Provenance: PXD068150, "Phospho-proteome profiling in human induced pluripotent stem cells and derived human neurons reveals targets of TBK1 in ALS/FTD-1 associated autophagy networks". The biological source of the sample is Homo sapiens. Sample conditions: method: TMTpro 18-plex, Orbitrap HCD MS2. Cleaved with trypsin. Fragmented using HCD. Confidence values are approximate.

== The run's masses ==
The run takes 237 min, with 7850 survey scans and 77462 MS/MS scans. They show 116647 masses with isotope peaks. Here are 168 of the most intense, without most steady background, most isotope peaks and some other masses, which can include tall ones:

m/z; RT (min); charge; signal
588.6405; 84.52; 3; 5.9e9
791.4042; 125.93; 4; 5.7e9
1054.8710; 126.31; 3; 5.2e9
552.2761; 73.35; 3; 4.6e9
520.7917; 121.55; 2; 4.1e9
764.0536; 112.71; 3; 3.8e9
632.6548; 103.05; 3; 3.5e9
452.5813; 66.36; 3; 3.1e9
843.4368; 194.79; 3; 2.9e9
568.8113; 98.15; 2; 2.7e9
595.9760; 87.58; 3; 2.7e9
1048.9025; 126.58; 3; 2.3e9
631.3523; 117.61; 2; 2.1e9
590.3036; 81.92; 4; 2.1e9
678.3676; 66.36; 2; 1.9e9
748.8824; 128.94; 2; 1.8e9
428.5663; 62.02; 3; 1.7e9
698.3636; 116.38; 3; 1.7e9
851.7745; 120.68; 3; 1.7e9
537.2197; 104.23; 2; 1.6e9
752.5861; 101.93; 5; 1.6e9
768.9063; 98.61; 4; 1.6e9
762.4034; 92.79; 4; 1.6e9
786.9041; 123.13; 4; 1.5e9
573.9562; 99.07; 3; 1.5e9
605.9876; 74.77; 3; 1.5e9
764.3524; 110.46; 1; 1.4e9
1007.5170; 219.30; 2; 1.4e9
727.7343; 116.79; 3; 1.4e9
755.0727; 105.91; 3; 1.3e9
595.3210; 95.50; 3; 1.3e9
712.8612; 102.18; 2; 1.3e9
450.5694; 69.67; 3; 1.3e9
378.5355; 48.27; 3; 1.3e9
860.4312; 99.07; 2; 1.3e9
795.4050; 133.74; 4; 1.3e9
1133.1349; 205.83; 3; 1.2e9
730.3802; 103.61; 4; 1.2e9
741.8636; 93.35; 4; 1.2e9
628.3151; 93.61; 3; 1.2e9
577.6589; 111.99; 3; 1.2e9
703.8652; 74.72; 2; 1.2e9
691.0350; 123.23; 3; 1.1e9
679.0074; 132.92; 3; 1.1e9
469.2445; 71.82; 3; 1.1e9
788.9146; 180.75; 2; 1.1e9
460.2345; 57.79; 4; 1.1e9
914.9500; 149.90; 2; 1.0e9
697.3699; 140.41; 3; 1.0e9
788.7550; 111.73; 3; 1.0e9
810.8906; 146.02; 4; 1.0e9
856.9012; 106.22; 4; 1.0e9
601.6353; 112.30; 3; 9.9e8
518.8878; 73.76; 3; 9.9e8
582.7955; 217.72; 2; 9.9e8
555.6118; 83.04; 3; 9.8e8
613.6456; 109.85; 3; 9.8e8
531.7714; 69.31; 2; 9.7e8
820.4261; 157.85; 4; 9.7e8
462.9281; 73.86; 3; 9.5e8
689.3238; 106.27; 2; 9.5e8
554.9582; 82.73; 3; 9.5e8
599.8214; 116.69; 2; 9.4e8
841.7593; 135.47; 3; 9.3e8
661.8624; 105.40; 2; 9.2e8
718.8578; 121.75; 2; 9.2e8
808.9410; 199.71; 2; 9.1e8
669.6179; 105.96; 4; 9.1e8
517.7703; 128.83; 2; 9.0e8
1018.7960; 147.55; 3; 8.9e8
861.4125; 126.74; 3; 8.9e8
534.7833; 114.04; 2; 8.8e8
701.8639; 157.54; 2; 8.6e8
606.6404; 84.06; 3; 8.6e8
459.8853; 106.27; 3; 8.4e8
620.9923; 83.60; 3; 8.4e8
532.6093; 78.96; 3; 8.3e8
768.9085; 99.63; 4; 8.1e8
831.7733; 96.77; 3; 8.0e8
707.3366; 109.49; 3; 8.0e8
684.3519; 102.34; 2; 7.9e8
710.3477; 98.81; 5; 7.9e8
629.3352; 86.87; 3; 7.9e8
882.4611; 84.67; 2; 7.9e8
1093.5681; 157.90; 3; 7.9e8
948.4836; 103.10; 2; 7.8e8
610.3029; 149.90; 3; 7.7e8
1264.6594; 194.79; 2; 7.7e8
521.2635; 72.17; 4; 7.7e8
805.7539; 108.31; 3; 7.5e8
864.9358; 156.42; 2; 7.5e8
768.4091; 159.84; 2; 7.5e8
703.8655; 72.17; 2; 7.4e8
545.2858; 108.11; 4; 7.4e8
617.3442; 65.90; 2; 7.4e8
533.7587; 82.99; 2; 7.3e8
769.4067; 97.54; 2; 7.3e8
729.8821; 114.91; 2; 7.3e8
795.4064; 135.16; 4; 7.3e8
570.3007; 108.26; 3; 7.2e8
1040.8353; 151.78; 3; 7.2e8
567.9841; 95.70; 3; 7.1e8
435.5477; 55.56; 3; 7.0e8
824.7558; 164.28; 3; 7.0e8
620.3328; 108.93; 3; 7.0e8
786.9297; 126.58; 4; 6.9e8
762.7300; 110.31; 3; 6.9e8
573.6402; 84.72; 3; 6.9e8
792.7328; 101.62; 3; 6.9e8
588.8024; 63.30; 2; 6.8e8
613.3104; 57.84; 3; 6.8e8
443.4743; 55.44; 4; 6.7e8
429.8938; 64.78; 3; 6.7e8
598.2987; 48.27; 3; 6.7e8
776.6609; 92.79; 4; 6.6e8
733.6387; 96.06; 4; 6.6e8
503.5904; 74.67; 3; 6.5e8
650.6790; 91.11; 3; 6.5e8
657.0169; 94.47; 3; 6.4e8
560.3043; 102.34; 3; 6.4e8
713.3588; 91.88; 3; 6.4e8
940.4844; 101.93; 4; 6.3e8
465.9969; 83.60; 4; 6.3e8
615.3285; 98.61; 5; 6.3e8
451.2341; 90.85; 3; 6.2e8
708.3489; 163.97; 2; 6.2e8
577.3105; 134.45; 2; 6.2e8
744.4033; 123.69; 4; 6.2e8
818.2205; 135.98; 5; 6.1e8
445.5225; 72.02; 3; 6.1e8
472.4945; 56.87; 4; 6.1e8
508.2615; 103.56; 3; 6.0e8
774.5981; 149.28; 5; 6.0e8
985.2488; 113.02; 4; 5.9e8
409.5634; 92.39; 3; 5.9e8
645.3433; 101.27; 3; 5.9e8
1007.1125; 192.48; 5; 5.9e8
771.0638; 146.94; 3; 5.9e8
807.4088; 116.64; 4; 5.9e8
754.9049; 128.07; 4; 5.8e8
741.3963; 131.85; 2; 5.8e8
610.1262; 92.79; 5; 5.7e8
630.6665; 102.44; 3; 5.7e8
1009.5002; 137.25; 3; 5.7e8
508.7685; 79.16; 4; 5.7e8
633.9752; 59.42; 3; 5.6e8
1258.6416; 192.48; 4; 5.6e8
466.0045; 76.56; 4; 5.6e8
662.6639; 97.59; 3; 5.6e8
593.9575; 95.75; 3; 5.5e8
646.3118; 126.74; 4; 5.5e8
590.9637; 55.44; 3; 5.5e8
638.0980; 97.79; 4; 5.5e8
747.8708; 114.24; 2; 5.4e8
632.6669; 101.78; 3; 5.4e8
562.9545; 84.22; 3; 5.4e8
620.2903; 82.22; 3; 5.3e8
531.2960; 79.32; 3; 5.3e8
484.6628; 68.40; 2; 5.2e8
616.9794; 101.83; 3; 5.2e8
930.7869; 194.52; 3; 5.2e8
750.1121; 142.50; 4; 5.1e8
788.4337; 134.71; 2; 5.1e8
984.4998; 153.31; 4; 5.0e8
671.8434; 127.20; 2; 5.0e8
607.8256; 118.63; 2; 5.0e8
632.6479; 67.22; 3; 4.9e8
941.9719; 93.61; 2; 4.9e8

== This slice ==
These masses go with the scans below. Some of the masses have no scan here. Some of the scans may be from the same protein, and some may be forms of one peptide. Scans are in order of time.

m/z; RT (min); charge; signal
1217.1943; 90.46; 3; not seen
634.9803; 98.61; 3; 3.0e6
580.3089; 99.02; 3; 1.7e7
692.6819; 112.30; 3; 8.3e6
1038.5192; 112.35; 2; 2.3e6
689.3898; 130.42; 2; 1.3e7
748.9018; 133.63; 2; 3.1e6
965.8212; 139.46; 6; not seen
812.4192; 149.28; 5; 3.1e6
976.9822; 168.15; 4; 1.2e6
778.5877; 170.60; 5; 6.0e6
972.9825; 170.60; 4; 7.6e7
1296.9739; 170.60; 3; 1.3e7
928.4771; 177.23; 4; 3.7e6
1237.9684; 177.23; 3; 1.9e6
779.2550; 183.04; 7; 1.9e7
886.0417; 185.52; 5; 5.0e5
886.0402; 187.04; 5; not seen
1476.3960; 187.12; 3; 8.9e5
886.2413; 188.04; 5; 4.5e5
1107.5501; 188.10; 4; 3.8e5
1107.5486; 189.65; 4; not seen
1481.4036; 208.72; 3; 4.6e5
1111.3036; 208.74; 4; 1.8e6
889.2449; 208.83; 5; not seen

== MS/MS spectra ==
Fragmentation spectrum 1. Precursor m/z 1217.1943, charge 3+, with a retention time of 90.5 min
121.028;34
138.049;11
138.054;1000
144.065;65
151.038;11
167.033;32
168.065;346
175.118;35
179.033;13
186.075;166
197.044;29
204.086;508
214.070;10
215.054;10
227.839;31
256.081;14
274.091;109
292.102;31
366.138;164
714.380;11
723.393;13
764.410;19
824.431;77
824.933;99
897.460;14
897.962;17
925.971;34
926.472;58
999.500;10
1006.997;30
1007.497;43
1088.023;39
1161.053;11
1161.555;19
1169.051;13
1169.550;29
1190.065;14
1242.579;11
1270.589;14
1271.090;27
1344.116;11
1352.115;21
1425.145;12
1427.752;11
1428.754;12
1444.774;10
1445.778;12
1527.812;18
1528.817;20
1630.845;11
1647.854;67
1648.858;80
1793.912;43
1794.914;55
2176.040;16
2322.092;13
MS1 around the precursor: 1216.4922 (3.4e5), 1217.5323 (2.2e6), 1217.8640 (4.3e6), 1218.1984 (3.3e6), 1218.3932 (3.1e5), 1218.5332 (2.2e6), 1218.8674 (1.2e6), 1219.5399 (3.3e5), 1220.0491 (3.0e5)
Rank 1: none found

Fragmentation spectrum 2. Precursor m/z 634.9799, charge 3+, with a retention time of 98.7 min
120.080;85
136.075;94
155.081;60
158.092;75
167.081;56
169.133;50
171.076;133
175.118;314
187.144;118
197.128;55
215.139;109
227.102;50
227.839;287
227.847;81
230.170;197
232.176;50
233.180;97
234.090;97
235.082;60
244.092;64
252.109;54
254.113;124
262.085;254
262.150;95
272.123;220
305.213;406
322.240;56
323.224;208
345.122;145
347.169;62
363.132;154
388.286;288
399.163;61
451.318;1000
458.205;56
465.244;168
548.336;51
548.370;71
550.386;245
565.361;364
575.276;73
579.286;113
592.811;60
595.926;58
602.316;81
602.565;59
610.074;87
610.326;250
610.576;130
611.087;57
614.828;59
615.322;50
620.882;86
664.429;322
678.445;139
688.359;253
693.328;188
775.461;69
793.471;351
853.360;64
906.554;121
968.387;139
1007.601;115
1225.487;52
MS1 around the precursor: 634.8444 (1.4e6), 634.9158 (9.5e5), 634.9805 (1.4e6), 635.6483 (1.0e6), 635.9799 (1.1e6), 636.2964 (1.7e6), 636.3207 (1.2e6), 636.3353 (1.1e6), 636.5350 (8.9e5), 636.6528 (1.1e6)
Rank 1: (+304.21)-C(+57.02)NNC(+57.02)DQELNK(+304.21), 99%
Peak assignments:
y1 451.318
y2 565.361
y3 678.445
b1 465.244
b2 579.286
b3 693.328
b4 853.360
b5 968.387
b7 1225.487
y2-NH3 548.336
intact tag 305.213

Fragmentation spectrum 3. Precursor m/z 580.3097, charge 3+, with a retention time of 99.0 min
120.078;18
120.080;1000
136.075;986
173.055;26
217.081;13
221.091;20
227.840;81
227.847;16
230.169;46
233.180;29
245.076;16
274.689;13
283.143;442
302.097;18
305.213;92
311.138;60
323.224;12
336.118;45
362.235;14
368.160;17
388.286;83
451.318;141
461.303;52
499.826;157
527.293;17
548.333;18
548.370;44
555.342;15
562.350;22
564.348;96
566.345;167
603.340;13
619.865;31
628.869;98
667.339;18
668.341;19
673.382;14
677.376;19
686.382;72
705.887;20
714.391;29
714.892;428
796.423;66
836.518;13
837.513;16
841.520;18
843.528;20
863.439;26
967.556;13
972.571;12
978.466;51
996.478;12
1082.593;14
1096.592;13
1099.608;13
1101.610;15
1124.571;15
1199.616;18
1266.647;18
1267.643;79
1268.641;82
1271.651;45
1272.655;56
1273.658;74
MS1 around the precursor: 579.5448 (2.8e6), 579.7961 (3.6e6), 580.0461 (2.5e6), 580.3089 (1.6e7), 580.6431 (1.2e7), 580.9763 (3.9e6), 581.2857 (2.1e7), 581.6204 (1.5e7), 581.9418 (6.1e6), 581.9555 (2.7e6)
Rank 1: FYGDEEK(+304.21)DK(+304.21), 99%
Peak assignments:
y1 451.318
y2 566.345
y3^2 499.826
y4^2 564.348
y5^2 628.869
y6^2 686.382
y7^2 714.892
y8^2 796.423
b2 311.138
b3 368.160
y2-H2O 548.333
y4-H2O^2 555.342
y5-H2O^2 619.865
y6-H2O^2 677.376
y7-H2O^2 705.887
a2 283.143
int GD 173.055
int DE-CO 217.081
int YG 221.091
int DE 245.076
int GDE 302.097
int YGD 336.118
int EK(+304.21) 562.350
Imm-F 120.080
Imm-Y 136.075
intact tag 305.213

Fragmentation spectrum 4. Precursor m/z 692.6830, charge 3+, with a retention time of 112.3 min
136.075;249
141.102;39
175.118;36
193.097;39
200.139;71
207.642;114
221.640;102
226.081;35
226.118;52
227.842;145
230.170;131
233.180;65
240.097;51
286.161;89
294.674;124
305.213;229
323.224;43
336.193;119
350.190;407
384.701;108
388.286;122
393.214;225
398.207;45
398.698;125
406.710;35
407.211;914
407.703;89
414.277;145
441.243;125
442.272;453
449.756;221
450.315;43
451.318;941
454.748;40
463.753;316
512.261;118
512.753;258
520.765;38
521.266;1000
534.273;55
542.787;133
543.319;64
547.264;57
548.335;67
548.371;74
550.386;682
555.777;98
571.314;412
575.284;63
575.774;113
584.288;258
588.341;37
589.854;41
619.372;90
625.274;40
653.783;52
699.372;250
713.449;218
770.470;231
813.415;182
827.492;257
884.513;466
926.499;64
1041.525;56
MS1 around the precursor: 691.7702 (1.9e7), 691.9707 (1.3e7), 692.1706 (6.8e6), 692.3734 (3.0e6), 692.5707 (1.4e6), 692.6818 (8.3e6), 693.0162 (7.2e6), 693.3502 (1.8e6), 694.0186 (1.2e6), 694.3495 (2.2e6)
Rank 1: (+304.21)-HEQNIDC(+47.98)GGGYVK(+304.21), 90%
Peak assignments:
y1 451.318
y2 550.386
y3 713.449
y4 770.470
y5 827.492
y6 884.513
y8^2 575.774
b1 442.272
b1^2 221.640
b2 571.314
b2^2 286.161
b3 699.372
b3^2 350.190
b4 813.415
b4^2 407.211
b5 926.499
b5^2 463.753
b6 1041.525
b6^2 521.266
b8^2 625.274
b9^2 653.783
b4-H2O^2 398.207
b4-NH3^2 398.698
b5-H2O^2 454.748
b6-H2O^2 512.261
b6-NH3^2 512.753
a1 414.277
a2 543.319
Imm-Y 136.075
intact tag 305.213

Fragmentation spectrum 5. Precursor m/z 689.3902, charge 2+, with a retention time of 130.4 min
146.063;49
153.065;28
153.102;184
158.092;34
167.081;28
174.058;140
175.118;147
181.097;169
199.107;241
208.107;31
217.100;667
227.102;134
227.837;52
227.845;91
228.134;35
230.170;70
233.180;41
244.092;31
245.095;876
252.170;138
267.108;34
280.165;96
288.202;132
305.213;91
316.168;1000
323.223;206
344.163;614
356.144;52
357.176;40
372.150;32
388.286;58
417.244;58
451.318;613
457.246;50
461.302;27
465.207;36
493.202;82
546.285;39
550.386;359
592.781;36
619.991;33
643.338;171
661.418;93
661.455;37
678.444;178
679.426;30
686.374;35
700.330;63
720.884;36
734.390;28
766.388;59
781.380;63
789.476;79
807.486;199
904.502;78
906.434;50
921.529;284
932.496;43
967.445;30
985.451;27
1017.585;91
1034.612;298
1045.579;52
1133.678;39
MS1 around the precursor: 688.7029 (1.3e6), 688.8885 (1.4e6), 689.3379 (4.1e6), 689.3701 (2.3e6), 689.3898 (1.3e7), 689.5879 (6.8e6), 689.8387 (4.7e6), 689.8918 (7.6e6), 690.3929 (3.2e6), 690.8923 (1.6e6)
Rank 1: no confident match

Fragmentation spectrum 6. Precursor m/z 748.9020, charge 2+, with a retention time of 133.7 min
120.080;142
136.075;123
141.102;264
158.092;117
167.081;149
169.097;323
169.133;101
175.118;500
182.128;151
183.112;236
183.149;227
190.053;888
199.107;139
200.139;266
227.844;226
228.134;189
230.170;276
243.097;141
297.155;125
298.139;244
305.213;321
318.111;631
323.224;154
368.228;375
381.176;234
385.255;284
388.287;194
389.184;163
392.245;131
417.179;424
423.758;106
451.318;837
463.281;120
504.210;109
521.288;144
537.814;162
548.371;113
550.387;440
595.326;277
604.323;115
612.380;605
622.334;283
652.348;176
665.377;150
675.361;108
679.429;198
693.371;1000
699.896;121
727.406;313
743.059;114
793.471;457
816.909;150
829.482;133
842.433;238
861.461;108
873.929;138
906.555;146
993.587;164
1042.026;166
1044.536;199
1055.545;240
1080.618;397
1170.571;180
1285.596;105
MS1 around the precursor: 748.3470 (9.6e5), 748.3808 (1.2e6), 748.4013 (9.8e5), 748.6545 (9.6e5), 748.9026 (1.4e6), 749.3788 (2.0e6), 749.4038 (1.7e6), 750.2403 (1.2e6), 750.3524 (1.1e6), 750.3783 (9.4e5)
Rank 1: (+42.01)-M(+15.99)QVSSLNEVK(+304.21), 99%
Peak assignments:
y1 451.318
y2 550.387
y3 679.429
y4 793.471
y5 906.555
y6 993.587
y7 1080.618
b1 190.053
b2 318.111
b3 417.179
b4 504.210
a3 389.184
intact tag 305.213

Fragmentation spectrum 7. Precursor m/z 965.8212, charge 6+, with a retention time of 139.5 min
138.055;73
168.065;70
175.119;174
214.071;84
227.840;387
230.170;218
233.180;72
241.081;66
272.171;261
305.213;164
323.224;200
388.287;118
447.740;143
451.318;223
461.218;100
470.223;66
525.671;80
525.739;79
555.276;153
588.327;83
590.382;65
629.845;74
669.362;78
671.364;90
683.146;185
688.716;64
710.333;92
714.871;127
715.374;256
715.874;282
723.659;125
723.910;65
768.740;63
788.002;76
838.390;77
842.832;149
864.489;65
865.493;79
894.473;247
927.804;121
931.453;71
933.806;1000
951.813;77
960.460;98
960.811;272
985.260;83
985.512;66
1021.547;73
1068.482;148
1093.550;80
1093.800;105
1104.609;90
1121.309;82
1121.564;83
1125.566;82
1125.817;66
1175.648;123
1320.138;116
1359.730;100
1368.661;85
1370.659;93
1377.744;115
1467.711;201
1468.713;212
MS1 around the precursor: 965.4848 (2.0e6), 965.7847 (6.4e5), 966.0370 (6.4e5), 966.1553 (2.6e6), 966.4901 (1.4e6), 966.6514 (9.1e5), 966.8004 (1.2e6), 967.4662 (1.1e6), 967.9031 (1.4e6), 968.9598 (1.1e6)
Rank 1: (+304.21)-M(+15.99)EEQTEILQNGFNPEEDK(+304.21)C(+57.02)NNC(+57.02)DQELNK(+304.21)K(+304.21)PQDETK(+304.21), 60%
Peak assignments:
y1 451.318
y6 1021.547
b3 710.333
b4 838.390
b6 1068.482
b18-NH3^2 1370.659
intact tag 305.213

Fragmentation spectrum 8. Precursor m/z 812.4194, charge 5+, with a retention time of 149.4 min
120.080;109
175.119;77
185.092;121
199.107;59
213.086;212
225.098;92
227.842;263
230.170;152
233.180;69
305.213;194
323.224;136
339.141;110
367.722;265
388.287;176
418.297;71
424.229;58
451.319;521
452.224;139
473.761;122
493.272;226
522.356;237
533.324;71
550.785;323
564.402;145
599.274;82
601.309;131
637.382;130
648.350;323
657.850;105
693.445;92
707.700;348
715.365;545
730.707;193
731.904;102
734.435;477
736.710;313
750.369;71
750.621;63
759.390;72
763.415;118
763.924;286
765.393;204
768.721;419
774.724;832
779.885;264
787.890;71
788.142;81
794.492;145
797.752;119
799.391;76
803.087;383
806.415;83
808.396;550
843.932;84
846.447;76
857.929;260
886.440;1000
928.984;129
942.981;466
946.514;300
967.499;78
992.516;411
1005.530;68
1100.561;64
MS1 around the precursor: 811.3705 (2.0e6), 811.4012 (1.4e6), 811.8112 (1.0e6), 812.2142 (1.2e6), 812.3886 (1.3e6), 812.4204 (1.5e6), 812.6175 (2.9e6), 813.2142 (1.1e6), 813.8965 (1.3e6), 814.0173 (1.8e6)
Rank 1: (+304.21)-IDDPTDS(+79.97)K(+304.21)PEDWDK(+304.21)PEHIPDPDAK(+304.21) isolated at M+1, 80%; (+304.21)-IDDPT(+79.97)DSK(+304.21)PEDWDK(+304.21)PEHIPDPDAK(+304.21) isolated at M+1, 10%
Peak assignments, taking the likeliest candidate:
y1 451.319
y2 522.356
y3 637.382
y4 734.435
y4^2 367.722
y6 946.514
y6^2 473.761
b1 418.297
b2 533.324
b3 648.350
b5 846.447
b8-H3PO4^2 731.904
intact tag 305.213

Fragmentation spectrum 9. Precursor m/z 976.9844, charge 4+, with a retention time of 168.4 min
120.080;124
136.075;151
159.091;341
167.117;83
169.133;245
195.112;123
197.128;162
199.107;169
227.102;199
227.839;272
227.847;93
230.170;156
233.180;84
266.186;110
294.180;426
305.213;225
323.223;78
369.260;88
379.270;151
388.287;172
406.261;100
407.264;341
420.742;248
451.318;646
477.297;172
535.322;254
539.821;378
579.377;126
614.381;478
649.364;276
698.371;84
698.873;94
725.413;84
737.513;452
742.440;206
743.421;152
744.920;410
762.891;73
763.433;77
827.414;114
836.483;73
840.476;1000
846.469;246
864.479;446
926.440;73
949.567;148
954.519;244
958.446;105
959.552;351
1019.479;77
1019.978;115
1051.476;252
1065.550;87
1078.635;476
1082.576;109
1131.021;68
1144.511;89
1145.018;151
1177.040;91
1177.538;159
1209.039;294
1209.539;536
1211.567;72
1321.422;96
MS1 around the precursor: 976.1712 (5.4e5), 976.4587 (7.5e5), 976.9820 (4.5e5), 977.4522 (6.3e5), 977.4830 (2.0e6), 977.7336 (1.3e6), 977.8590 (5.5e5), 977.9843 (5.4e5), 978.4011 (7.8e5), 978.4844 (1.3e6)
Rank 1: (+304.21)-K(+304.21)PEDW(+15.99)DEEM(+15.99)DGEWEPPVIQNPEYK(+304.21), 75%
Peak assignments:
y1 451.318
y2 614.381
y3 743.421
y4 840.476
y4^2 420.742
y5 954.519
y6 1082.576
y10^2 744.920
b1 737.513
b1^2 369.260
b4 1078.635
b4^2 539.821
b6^2 698.371
b7^2 762.891
b8^2 827.414
b10^2 958.446
b12^2 1051.476
b13^2 1144.511
b14^2 1209.039
y3-H2O 725.413
y6-NH3 1065.550
int PP-CO 167.117
int PV-CO 169.133
int PP 195.112
int PV 197.128
int PE-CO 199.107
int PE 227.102
int PPV 294.180
int PPVI 407.264
int PPVIQ 535.322
int PPVIQN 649.364
Imm-Y 136.075
Imm-W 159.091
intact tag 305.213
b6^2+i 698.873
b13^2+i 1145.018
b14^2+i 1209.539

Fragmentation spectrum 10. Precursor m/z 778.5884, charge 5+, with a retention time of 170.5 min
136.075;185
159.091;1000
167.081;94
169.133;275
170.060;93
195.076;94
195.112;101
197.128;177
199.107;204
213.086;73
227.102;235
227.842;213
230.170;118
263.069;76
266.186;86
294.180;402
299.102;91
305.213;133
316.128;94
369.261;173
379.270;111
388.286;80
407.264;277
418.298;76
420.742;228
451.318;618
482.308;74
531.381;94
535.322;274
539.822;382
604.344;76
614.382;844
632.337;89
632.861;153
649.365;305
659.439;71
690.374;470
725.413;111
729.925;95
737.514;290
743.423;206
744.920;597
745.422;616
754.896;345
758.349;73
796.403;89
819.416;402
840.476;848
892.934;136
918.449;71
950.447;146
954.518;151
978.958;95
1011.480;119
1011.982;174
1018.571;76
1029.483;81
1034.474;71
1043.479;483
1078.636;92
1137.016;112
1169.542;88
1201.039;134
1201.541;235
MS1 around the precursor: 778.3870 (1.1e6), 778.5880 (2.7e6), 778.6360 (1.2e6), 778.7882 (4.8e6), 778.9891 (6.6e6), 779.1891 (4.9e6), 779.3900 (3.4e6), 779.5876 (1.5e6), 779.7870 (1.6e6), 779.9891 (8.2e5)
Rank 1: (+304.21)-K(+304.21)PEDWDEEM(+15.99)DGEWEPPVIQNPEYK(+304.21), 99%
Peak assignments:
y1 451.318
y2 614.382
y3 743.423
y4 840.476
y4^2 420.742
y5 954.518
y10^2 744.920
b1 737.514
b1^2 369.261
b3^2 482.308
b4 1078.636
b4^2 539.822
b5^2 632.861
b6^2 690.374
b7^2 754.896
b8^2 819.416
b9^2 892.934
b10^2 950.447
b11^2 978.958
b12^2 1043.479
b14^2 1201.039
y3-H2O 725.413
b12-H2O^2 1034.474
int PV-CO 169.133
int PP 195.112
int PV 197.128
int PE-CO 199.107
int PE 227.102
int M(+15.99)D 263.069
int PPV 294.180
int EW 316.128
int PPVI 407.264
int PPVIQ 535.322
int PPVIQN 649.365
Imm-Y 136.075
Imm-W 159.091
intact tag 305.213
y10^2+i 745.422
b14^2+i 1201.541

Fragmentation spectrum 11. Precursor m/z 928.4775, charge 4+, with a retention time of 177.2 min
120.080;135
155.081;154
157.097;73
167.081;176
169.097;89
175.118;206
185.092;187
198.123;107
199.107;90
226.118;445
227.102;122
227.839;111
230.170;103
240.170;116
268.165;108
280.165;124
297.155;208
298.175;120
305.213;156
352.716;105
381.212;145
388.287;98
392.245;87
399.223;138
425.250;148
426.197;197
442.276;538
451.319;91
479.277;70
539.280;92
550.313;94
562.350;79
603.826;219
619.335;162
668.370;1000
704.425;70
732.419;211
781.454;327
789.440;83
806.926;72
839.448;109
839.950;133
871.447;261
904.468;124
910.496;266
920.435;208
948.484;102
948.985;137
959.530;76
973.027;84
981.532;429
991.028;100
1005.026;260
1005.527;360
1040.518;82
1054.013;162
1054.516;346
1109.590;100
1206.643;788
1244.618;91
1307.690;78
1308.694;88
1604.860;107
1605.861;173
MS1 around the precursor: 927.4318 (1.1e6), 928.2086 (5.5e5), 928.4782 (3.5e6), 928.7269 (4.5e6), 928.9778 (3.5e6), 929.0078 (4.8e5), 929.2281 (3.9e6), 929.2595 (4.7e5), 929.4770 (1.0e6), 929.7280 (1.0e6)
Rank 1: (+304.21)-SSAS(+79.97)IGDM(+15.99)EK(+304.21)EPGIPSLTPQAELPEPAVR, 99%
Peak assignments:
y1 175.118
y4 442.276
y6 668.370
y7 781.454
y8 910.496
y9 981.532
y10 1109.590
y11 1206.643
y11^2 603.826
y12 1307.690
y15 1604.860
b1 392.245
b2 479.277
b3 550.313
b11^2 920.435
b14^2 1054.013
y4-NH3 425.250
b4-H3PO4 619.335
b5-H3PO4 732.419
b6-H3PO4 789.440
b7-H3PO4 904.468
b10-H3PO4^2 806.926
b11-H3PO4^2 871.447
b13-H3PO4^2 948.484
b14-H3PO4^2 1005.026
b18-NH3^2 1244.618
int PG 155.081
int PS-CO 157.097
int PS-H2O 167.081
int PA 169.097
int PS 185.092
int PQ-CO 198.123
int TP 199.107
int PQ 226.118
int EP 227.102
int PGI 268.165
int IPS-H2O 280.165
int PQA 297.155
int IPS 298.175
int PSLT 399.223
int PQAE 426.197
int PQAEL 539.280
int EK(+304.21) 562.350
intact tag 305.213
b13-H3PO4^2+i 948.985
b14-H3PO4^2+i 1005.527
b14^2+i 1054.516
y12+i 1308.694
y15+i 1605.861

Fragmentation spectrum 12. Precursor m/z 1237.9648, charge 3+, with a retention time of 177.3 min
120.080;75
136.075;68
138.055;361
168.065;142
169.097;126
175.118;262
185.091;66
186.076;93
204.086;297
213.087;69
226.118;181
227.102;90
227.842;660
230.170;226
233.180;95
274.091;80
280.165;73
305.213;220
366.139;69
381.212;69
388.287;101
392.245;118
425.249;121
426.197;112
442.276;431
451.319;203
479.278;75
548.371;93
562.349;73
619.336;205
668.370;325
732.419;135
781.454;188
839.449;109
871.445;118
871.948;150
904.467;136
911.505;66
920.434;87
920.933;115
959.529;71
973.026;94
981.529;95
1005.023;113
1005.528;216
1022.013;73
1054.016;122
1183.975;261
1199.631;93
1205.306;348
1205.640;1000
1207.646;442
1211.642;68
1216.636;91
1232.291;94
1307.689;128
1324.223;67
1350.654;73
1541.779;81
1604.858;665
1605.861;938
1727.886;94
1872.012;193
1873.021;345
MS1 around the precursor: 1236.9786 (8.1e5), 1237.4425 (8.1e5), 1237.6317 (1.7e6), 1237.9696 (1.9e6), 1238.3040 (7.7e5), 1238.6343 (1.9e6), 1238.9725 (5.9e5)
Rank 1: (+304.21)-SSAS(+79.97)IGDM(+15.99)EK(+304.21)EPGIPSLTPQAELPEPAVR isolated at M+1, 85%
Peak assignments:
y1 175.118
y4 442.276
y6 668.370
y7 781.454
y9 981.529
y12 1307.689
y15 1604.858
y18 1872.012
b1 392.245
b2 479.278
b11^2 920.434
b14^2 1054.016
y4-NH3 425.249
b4-H3PO4 619.336
b5-H3PO4 732.419
b7-H3PO4 904.467
b11-H3PO4^2 871.445
b14-H3PO4^2 1005.023
int PQAE 426.197
intact tag 305.213
b11-H3PO4^2+i 871.948
b11^2+i 920.933
b14-H3PO4^2+i 1005.528
y15+i 1605.861
y18+i 1873.021

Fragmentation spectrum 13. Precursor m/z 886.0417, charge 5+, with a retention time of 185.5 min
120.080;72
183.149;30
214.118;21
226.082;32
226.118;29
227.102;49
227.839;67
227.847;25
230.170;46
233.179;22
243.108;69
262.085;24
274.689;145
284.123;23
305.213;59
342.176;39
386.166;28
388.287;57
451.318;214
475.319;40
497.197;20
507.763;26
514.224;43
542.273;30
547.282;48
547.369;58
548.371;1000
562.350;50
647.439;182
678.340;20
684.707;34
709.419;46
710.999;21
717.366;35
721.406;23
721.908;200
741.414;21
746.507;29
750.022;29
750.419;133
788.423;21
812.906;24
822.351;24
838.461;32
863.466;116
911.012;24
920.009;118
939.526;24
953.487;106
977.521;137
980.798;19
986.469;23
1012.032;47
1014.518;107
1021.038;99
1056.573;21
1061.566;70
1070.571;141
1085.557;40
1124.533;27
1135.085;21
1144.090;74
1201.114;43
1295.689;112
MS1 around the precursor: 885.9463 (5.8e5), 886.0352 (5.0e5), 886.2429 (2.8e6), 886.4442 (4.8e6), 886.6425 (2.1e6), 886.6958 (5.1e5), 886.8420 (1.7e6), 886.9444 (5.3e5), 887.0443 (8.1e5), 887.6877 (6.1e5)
Rank 1: (+304.21)-GLSFEN(+0.98)GK(+304.21)GPELDSVM(+15.99)NS(+79.97)ENDELNGVNQVVPK(+304.21), 90%
Peak assignments:
y1 451.318
y2 548.371
y2^2 274.689
y3 647.439
y4 746.507
b2 475.319
b3 562.350
b4 709.419
b5 838.461
b6 953.487
b8^2 721.908
b9^2 750.419
b11^2 863.466
b12^2 920.009
b13^2 977.521
b14^2 1021.038
b15^2 1070.571
b16^2 1144.090
b17^2 1201.114
b9-H2O^2 741.414
b12-H2O^2 911.012
b14-H2O^2 1012.032
b15-H2O^2 1061.566
b16-H2O^2 1135.085
int VN 214.118
int PE 227.102
int NQ 243.108
int M(+15.99)N 262.085
int GPE 284.123
int VNQ 342.176
Imm-F 120.080
intact tag 305.213

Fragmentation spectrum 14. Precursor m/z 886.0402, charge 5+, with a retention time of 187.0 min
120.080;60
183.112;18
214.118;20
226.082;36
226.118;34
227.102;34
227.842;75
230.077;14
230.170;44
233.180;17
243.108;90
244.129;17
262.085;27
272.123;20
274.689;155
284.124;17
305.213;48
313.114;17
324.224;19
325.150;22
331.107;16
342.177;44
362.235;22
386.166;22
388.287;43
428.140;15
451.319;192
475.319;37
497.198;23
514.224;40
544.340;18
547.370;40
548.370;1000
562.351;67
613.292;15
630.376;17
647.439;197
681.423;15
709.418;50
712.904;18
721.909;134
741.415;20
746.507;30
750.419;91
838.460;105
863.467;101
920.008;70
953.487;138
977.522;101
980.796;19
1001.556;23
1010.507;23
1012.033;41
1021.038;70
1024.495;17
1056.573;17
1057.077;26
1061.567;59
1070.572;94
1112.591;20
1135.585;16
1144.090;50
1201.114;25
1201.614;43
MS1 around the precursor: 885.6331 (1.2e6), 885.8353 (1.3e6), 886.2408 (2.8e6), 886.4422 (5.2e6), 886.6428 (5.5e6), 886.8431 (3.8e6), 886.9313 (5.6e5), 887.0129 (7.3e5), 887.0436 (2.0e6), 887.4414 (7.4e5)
Same precursor as scan 13, but 2 min later. A modification may sit on another residue here, which would move the fragments between the two sites. The peaks in common include that scan's b11^2, b12^2, b13^2, y1, y2, y2^2, y3 and y4.
Rank 1: (+304.21)-GLSFEN(+0.98)GK(+304.21)GPELDS(+79.97)VM(+15.99)NSENDELNGVNQVVPK(+304.21), 90%
Peak assignments:
y1 451.319
y2 548.370
y2^2 274.689
y3 647.439
y3^2 324.224
y4 746.507
y7^2 544.340
b1 362.235
b2 475.319
b3 562.351
b4 709.418
b5 838.460
b6 953.487
b7 1010.507
b8^2 721.909
b9^2 750.419
b11^2 863.467
b12^2 920.008
b13^2 977.522
b8-H2O^2 712.904
b9-H2O^2 741.415
b14-H3PO4^2 1012.033
b15-H3PO4^2 1061.567
a4 681.423
int VN 214.118
int PE 227.102
int ND 230.077
int NQ 243.108
int M(+15.99)N 262.085
int GPE 284.124
int VNQ 342.177
Imm-F 120.080
intact tag 305.213

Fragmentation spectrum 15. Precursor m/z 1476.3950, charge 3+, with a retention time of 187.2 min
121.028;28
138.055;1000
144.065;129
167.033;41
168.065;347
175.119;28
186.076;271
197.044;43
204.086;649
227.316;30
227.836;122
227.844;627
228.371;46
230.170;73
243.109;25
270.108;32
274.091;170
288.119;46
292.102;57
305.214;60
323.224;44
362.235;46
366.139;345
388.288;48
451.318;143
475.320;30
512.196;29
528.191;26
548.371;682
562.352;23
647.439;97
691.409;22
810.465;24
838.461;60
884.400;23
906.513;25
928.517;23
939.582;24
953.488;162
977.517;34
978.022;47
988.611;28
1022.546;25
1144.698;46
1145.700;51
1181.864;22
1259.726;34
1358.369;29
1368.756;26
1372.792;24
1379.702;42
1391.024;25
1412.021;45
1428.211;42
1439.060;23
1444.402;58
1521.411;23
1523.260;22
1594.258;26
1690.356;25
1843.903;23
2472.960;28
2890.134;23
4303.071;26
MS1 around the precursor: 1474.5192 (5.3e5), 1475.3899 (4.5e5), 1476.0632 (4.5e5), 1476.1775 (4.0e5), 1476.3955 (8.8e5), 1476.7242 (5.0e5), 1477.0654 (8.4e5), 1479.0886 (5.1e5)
Rank 1: (+304.21)-GLSFEN(+0.98)GK(+304.21)GPELDS(+79.97)VM(+15.99)NSENDELNGVNQVVPK(+304.21) isolated at M+1, 60%; (+304.21)-GLSFENGK(+304.21)GPELDS(+79.97)VM(+15.99)NSENDELN(+0.98)GVNQVVPK(+304.21) isolated at M+1, 30%
Peak assignments, taking the likeliest candidate:
y1 451.318
y2 548.371
y3 647.439
y6 988.611
y8 1144.698
b1 362.235
b2 475.320
b3 562.352
b5 838.461
b6 953.488
b13^2 977.517
b4-H2O 691.409
a5 810.465
intact tag 305.214
b13^2+i 978.022
y8+i 1145.700

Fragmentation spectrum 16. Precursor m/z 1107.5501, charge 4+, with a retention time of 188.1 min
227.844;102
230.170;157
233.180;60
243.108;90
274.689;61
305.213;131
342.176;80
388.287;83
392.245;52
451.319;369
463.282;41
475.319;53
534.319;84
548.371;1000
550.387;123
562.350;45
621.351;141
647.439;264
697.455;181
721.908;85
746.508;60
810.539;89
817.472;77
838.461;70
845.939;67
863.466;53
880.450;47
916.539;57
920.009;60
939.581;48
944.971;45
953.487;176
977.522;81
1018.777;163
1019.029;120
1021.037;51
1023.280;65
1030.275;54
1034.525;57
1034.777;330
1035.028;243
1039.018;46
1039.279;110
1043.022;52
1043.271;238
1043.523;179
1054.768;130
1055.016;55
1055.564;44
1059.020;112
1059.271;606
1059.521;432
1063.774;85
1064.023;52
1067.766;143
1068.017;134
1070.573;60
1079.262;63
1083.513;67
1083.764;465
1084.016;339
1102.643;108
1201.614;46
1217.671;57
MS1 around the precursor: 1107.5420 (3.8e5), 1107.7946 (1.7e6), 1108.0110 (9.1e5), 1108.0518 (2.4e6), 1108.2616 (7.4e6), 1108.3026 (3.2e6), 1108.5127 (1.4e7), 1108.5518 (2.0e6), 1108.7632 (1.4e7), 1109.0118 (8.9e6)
Rank 1: (+304.21)-GLSFEN(+0.98)GK(+304.21)GPELDS(+79.97)VM(+15.99)NSENDELNGVNQVVPK(+304.21) isolated at M+1, 90%
Peak assignments:
y1 451.319
y2 548.371
y2^2 274.689
y3 647.439
y4 746.508
b2 475.319
b3 562.350
b5 838.461
b6 953.487
b8^2 721.908
b11^2 863.466
b12^2 920.009
b13^2 977.522
int VNQ 342.176
intact tag 305.213

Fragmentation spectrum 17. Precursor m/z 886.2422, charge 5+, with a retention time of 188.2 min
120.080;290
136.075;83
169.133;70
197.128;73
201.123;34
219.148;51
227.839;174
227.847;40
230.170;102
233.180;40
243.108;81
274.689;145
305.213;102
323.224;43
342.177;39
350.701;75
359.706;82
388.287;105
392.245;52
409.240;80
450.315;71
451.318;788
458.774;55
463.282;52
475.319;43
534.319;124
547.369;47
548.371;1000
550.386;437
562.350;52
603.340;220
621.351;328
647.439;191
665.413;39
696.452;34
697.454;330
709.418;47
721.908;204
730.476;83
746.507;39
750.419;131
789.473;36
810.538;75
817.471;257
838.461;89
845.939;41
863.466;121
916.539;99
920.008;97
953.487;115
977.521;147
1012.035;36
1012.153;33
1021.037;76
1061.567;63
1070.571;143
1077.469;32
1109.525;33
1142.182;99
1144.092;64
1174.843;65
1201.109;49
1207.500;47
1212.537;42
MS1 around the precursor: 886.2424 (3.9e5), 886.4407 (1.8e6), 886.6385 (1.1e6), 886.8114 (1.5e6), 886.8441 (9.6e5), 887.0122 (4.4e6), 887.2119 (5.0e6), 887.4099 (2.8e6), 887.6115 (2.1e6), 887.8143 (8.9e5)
Rank 1: (+304.21)-GLSFEN(+0.98)GK(+304.21)GPELDS(+79.97)VM(+15.99)NSENDELNGVNQVVPK(+304.21) isolated at M+1, 90%
Peak assignments:
y1 451.318
y2 548.371
y2^2 274.689
y3 647.439
y4 746.507
b2 475.319
b3 562.350
b4 709.418
b5 838.461
b6 953.487
b8^2 721.908
b9^2 750.419
b11^2 863.466
b12^2 920.008
b13^2 977.521
b14-H3PO4^2 1012.035
b15-H3PO4^2 1061.567
int VP-CO 169.133
int VP 197.128
int LS 201.123
int NQ 243.108
int VNQ 342.177
Imm-F 120.080
intact tag 305.213

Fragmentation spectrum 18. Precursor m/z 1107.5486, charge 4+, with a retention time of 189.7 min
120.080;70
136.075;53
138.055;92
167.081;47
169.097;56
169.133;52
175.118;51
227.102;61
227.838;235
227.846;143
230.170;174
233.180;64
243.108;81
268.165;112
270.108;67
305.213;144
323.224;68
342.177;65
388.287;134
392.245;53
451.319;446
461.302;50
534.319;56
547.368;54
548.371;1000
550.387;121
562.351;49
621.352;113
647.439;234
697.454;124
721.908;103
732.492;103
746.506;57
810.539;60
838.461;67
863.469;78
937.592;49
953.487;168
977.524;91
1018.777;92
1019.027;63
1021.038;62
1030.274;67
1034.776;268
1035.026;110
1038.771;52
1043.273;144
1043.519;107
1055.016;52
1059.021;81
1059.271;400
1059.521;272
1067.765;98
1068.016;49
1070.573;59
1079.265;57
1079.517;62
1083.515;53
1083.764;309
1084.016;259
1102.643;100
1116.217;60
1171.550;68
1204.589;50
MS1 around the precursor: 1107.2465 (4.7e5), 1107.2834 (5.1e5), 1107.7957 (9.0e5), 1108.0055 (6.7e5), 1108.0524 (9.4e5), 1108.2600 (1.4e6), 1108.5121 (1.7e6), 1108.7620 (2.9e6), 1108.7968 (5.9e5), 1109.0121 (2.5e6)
Rank 1: (+304.21)-GLSFEN(+0.98)GK(+304.21)GPELDS(+79.97)VM(+15.99)NSENDELNGVNQVVPK(+304.21) isolated at M+1, 90%
Peak assignments:
y1 451.319
y2 548.371
y3 647.439
y4 746.506
b3 562.351
b5 838.461
b6 953.487
b8^2 721.908
b11^2 863.469
b13^2 977.524
int VNQ 342.177
Imm-F 120.080
intact tag 305.213

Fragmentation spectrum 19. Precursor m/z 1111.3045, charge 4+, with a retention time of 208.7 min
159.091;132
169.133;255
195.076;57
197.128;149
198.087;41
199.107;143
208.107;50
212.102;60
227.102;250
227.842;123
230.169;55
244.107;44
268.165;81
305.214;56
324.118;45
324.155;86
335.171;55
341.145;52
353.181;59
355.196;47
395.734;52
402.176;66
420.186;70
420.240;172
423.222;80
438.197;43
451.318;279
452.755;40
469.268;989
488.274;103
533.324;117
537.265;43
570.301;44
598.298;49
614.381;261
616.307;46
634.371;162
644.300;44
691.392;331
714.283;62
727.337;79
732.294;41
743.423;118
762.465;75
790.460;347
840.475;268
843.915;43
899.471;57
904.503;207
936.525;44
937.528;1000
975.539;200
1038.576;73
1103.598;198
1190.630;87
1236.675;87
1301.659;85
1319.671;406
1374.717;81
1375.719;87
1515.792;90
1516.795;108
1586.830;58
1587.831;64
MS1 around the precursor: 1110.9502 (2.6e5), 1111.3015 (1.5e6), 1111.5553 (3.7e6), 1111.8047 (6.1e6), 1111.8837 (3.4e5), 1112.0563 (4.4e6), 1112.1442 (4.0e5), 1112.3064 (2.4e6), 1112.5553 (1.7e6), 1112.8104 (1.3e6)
Rank 1: (+304.21)-DLTGVNAQSEPVASGWELASVNPEPVSS(+79.97)PTTPPEYK(+304.21), 75%; (+304.21)-DLTGVNAQSEPVASGWELASVNPEPVS(+79.97)SPTTPPEYK(+304.21), 20%
Peak assignments, taking the likeliest candidate:
y1 451.318
y2 614.381
y3 743.423
y4 840.475
y5 937.528
y5^2 469.268
y6 1038.576
y8 1236.675
y12^2 843.915
b1 420.240
b2 533.324
b3 634.371
b4 691.392
b5 790.460
b6 904.503
b7 975.539
b8 1103.598
b9 1190.630
b10 1319.671
b12 1515.792
b13 1586.830
b10-H2O 1301.659
a5 762.465
int PV-CO 169.133
int PV 197.128
int PT 199.107
int NP 212.102
int EP 227.102
int GW 244.107
int PVA 268.165
int PEP 324.155
int NPE 341.145
int PVAS 355.196
int ASGW 402.176
int PEPV 423.222
int NPEP 438.197
int PVASGW 598.298
Imm-W 159.091
intact tag 305.214
b12+i 1516.795
b13+i 1587.831

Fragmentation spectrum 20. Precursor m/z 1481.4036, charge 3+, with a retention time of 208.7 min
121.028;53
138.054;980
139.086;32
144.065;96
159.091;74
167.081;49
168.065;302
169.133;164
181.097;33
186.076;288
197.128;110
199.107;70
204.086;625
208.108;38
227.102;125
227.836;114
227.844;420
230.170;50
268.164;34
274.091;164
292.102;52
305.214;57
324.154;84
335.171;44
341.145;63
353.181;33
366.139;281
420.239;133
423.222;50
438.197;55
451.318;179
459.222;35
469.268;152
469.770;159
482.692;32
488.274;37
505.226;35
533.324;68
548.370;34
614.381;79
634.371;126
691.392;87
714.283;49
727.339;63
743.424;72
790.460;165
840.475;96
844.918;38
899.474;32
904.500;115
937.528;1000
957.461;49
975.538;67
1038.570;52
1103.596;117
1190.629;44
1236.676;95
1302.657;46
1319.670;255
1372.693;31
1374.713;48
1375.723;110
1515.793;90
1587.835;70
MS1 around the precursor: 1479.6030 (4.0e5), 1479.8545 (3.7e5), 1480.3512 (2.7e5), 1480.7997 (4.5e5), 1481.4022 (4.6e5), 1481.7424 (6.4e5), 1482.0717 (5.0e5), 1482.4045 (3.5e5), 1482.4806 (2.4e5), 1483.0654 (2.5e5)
Rank 1: (+304.21)-DLTGVNAQSEPVASGWELASVNPEPVSS(+79.97)PTTPPEYK(+304.21), 70%; (+304.21)-DLTGVNAQSEPVASGWELASVNPEPVS(+79.97)SPTTPPEYK(+304.21), 15%; (+304.21)-DLTGVNAQSEPVAS(+79.97)GWELASVNPEPVSSPTTPPEYK(+304.21), 5%; (+304.21)-DLTGVNAQSEPVASGWELAS(+79.97)VNPEPVSSPTTPPEYK(+304.21), 5%
Peak assignments, taking the likeliest candidate:
y1 451.318
y2 614.381
y3 743.424
y4 840.475
y5 937.528
y5^2 469.268
y6 1038.570
y8 1236.676
b1 420.239
b2 533.324
b3 634.371
b4 691.392
b5 790.460
b6 904.500
b7 975.538
b8 1103.596
b9 1190.629
b10 1319.670
b12 1515.793
int PVA 268.164
int PEP 324.154
int NPE 341.145
int PEPV 423.222
int NPEP 438.197
Imm-W 159.091
intact tag 305.214
y5^2+i 469.770

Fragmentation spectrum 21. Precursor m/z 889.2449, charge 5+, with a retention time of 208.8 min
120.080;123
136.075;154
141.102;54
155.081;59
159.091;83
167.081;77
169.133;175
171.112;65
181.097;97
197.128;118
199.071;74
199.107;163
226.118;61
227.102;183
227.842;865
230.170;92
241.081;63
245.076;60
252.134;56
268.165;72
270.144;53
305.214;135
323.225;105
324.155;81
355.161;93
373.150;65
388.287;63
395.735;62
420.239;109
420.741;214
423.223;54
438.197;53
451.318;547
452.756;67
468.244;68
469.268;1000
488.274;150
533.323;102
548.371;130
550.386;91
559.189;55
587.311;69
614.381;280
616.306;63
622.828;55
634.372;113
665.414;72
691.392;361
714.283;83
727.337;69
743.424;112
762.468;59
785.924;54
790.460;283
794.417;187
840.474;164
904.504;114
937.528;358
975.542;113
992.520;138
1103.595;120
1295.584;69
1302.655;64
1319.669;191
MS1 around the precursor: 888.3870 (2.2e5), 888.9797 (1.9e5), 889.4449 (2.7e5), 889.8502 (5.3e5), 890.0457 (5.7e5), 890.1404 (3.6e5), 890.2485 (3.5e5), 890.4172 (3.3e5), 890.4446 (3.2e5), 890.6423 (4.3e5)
Rank 1: (+304.21)-DLTGVNAQSEPVASGWELASVNPEPVSS(+79.97)PTTPPEYK(+304.21), 45%; (+304.21)-DLTGVNAQSEPVASGWELASVNPEPVS(+79.97)SPTTPPEYK(+304.21), 10%; (+304.21)-DLTGVNAQSEPVAS(+79.97)GWELASVNPEPVSSPTTPPEYK(+304.21), 10%; (+304.21)-DLTGVNAQSEPVASGWELAS(+79.97)VNPEPVSSPTTPPEYK(+304.21), 10%
Peak assignments, taking the likeliest candidate:
y1 451.318
y2 614.381
y3 743.424
y4 840.474
y4^2 420.741
y5 937.528
y5^2 469.268
b1 420.239
b2 533.323
b3 634.372
b4 691.392
b5 790.460
b6 904.504
b7 975.542
b8 1103.595
b10 1319.669
b10-NH3 1302.655
a5 762.468
int PV-CO 169.133
int VA 171.112
int PT-H2O 181.097
int PV 197.128
int PT 199.107
int EP 227.102
int PVA 268.165
int PEP 324.155
int GWE 373.150
int PEPV 423.223
int NPEP 438.197
Imm-Y 136.075
Imm-W 159.091
intact tag 305.214

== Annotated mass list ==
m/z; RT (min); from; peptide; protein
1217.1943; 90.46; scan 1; unknown; -
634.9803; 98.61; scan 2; (+304.21)-C(+57.02)NNC(+57.02)DQELNK(+304.21); NOL11
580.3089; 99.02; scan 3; FYGDEEK(+304.21)DK(+304.21); CALR
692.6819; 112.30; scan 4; (+304.21)-HEQNIDC(+47.98)GGGYVK(+304.21); CALR
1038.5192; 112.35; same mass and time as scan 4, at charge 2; (+304.21)-HEQNIDC(+47.98)GGGYVK(+304.21); CALR
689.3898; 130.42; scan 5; unknown; -
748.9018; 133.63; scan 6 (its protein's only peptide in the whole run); (+42.01)-M(+15.99)QVSSLNEVK(+304.21); NOL10 (rests on one peptide)
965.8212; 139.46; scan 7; (+304.21)-M(+15.99)EEQTEILQNGFNPEEDK(+304.21)C(+57.02)NNC(+57.02)DQELNK(+304.21)K(+304.21)PQDETK(+304.21) (uncertain); NOL11, if the peptide is right
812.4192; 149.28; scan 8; (+304.21)-IDDPTDS(+79.97)K(+304.21)PEDWDK(+304.21)PEHIPDPDAK(+304.21) isolated at M+1 (site uncertain); CALR
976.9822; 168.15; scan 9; (+304.21)-K(+304.21)PEDW(+15.99)DEEM(+15.99)DGEWEPPVIQNPEYK(+304.21) (uncertain); CALR, if the peptide is right
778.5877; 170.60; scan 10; (+304.21)-K(+304.21)PEDWDEEM(+15.99)DGEWEPPVIQNPEYK(+304.21); CALR
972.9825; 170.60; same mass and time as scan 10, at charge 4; (+304.21)-K(+304.21)PEDWDEEM(+15.99)DGEWEPPVIQNPEYK(+304.21); CALR
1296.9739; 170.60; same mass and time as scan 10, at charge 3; (+304.21)-K(+304.21)PEDWDEEM(+15.99)DGEWEPPVIQNPEYK(+304.21); CALR
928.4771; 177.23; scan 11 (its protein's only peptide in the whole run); (+304.21)-SSAS(+79.97)IGDM(+15.99)EK(+304.21)EPGIPSLTPQAELPEPAVR; NSD1 (rests on one peptide)
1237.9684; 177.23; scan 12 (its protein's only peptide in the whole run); (+304.21)-SSAS(+79.97)IGDM(+15.99)EK(+304.21)EPGIPSLTPQAELPEPAVR isolated at M+1; NSD1 (rests on one peptide)
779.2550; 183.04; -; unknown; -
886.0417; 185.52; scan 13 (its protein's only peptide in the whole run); (+304.21)-GLSFEN(+0.98)GK(+304.21)GPELDSVM(+15.99)NS(+79.97)ENDELNGVNQVVPK(+304.21); NSD1 (rests on one peptide)
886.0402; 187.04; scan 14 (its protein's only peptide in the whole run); (+304.21)-GLSFEN(+0.98)GK(+304.21)GPELDS(+79.97)VM(+15.99)NSENDELNGVNQVVPK(+304.21); NSD1 (rests on one peptide)
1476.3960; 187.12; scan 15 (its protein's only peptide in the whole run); (+304.21)-GLSFEN(+0.98)GK(+304.21)GPELDS(+79.97)VM(+15.99)NSENDELNGVNQVVPK(+304.21) isolated at M+1 (uncertain); NSD1 (rests on one peptide)
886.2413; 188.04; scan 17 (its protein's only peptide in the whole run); (+304.21)-GLSFEN(+0.98)GK(+304.21)GPELDS(+79.97)VM(+15.99)NSENDELNGVNQVVPK(+304.21) isolated at M+1; NSD1 (rests on one peptide)
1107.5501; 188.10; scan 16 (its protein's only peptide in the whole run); (+304.21)-GLSFEN(+0.98)GK(+304.21)GPELDS(+79.97)VM(+15.99)NSENDELNGVNQVVPK(+304.21) isolated at M+1; NSD1 (rests on one peptide)
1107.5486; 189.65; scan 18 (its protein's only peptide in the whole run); (+304.21)-GLSFEN(+0.98)GK(+304.21)GPELDS(+79.97)VM(+15.99)NSENDELNGVNQVVPK(+304.21) isolated at M+1; NSD1 (rests on one peptide)
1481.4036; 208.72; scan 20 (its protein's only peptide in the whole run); (+304.21)-DLTGVNAQSEPVASGWELASVNPEPVSS(+79.97)PTTPPEYK(+304.21) (site uncertain); CDR2 (rests on one peptide)
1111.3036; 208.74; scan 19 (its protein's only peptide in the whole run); (+304.21)-DLTGVNAQSEPVASGWELASVNPEPVSS(+79.97)PTTPPEYK(+304.21) (site uncertain); CDR2 (rests on one peptide)
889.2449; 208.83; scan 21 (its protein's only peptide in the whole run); (+304.21)-DLTGVNAQSEPVASGWELASVNPEPVSS(+79.97)PTTPPEYK(+304.21) (only a guess); CDR2, if the peptide is right (rests on one peptide)

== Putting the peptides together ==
- Scans 3, 4, 8 and 10: 4 peptides of Calreticulin (CALR, P27797). These scans cover residues 56-64, 99-111 and 225-272 of its 417 residues. Scan 9 may belong here too.
- Scans 11, 12, 13, 14, 15, 16, 17 and 18: 2 peptides of Histone-lysine N-methyltransferase, H3 lysine-36 specific (NSD1, Q96L73). These scans cover residues 1126-1157 and 1240-1268 of its 2696 residues.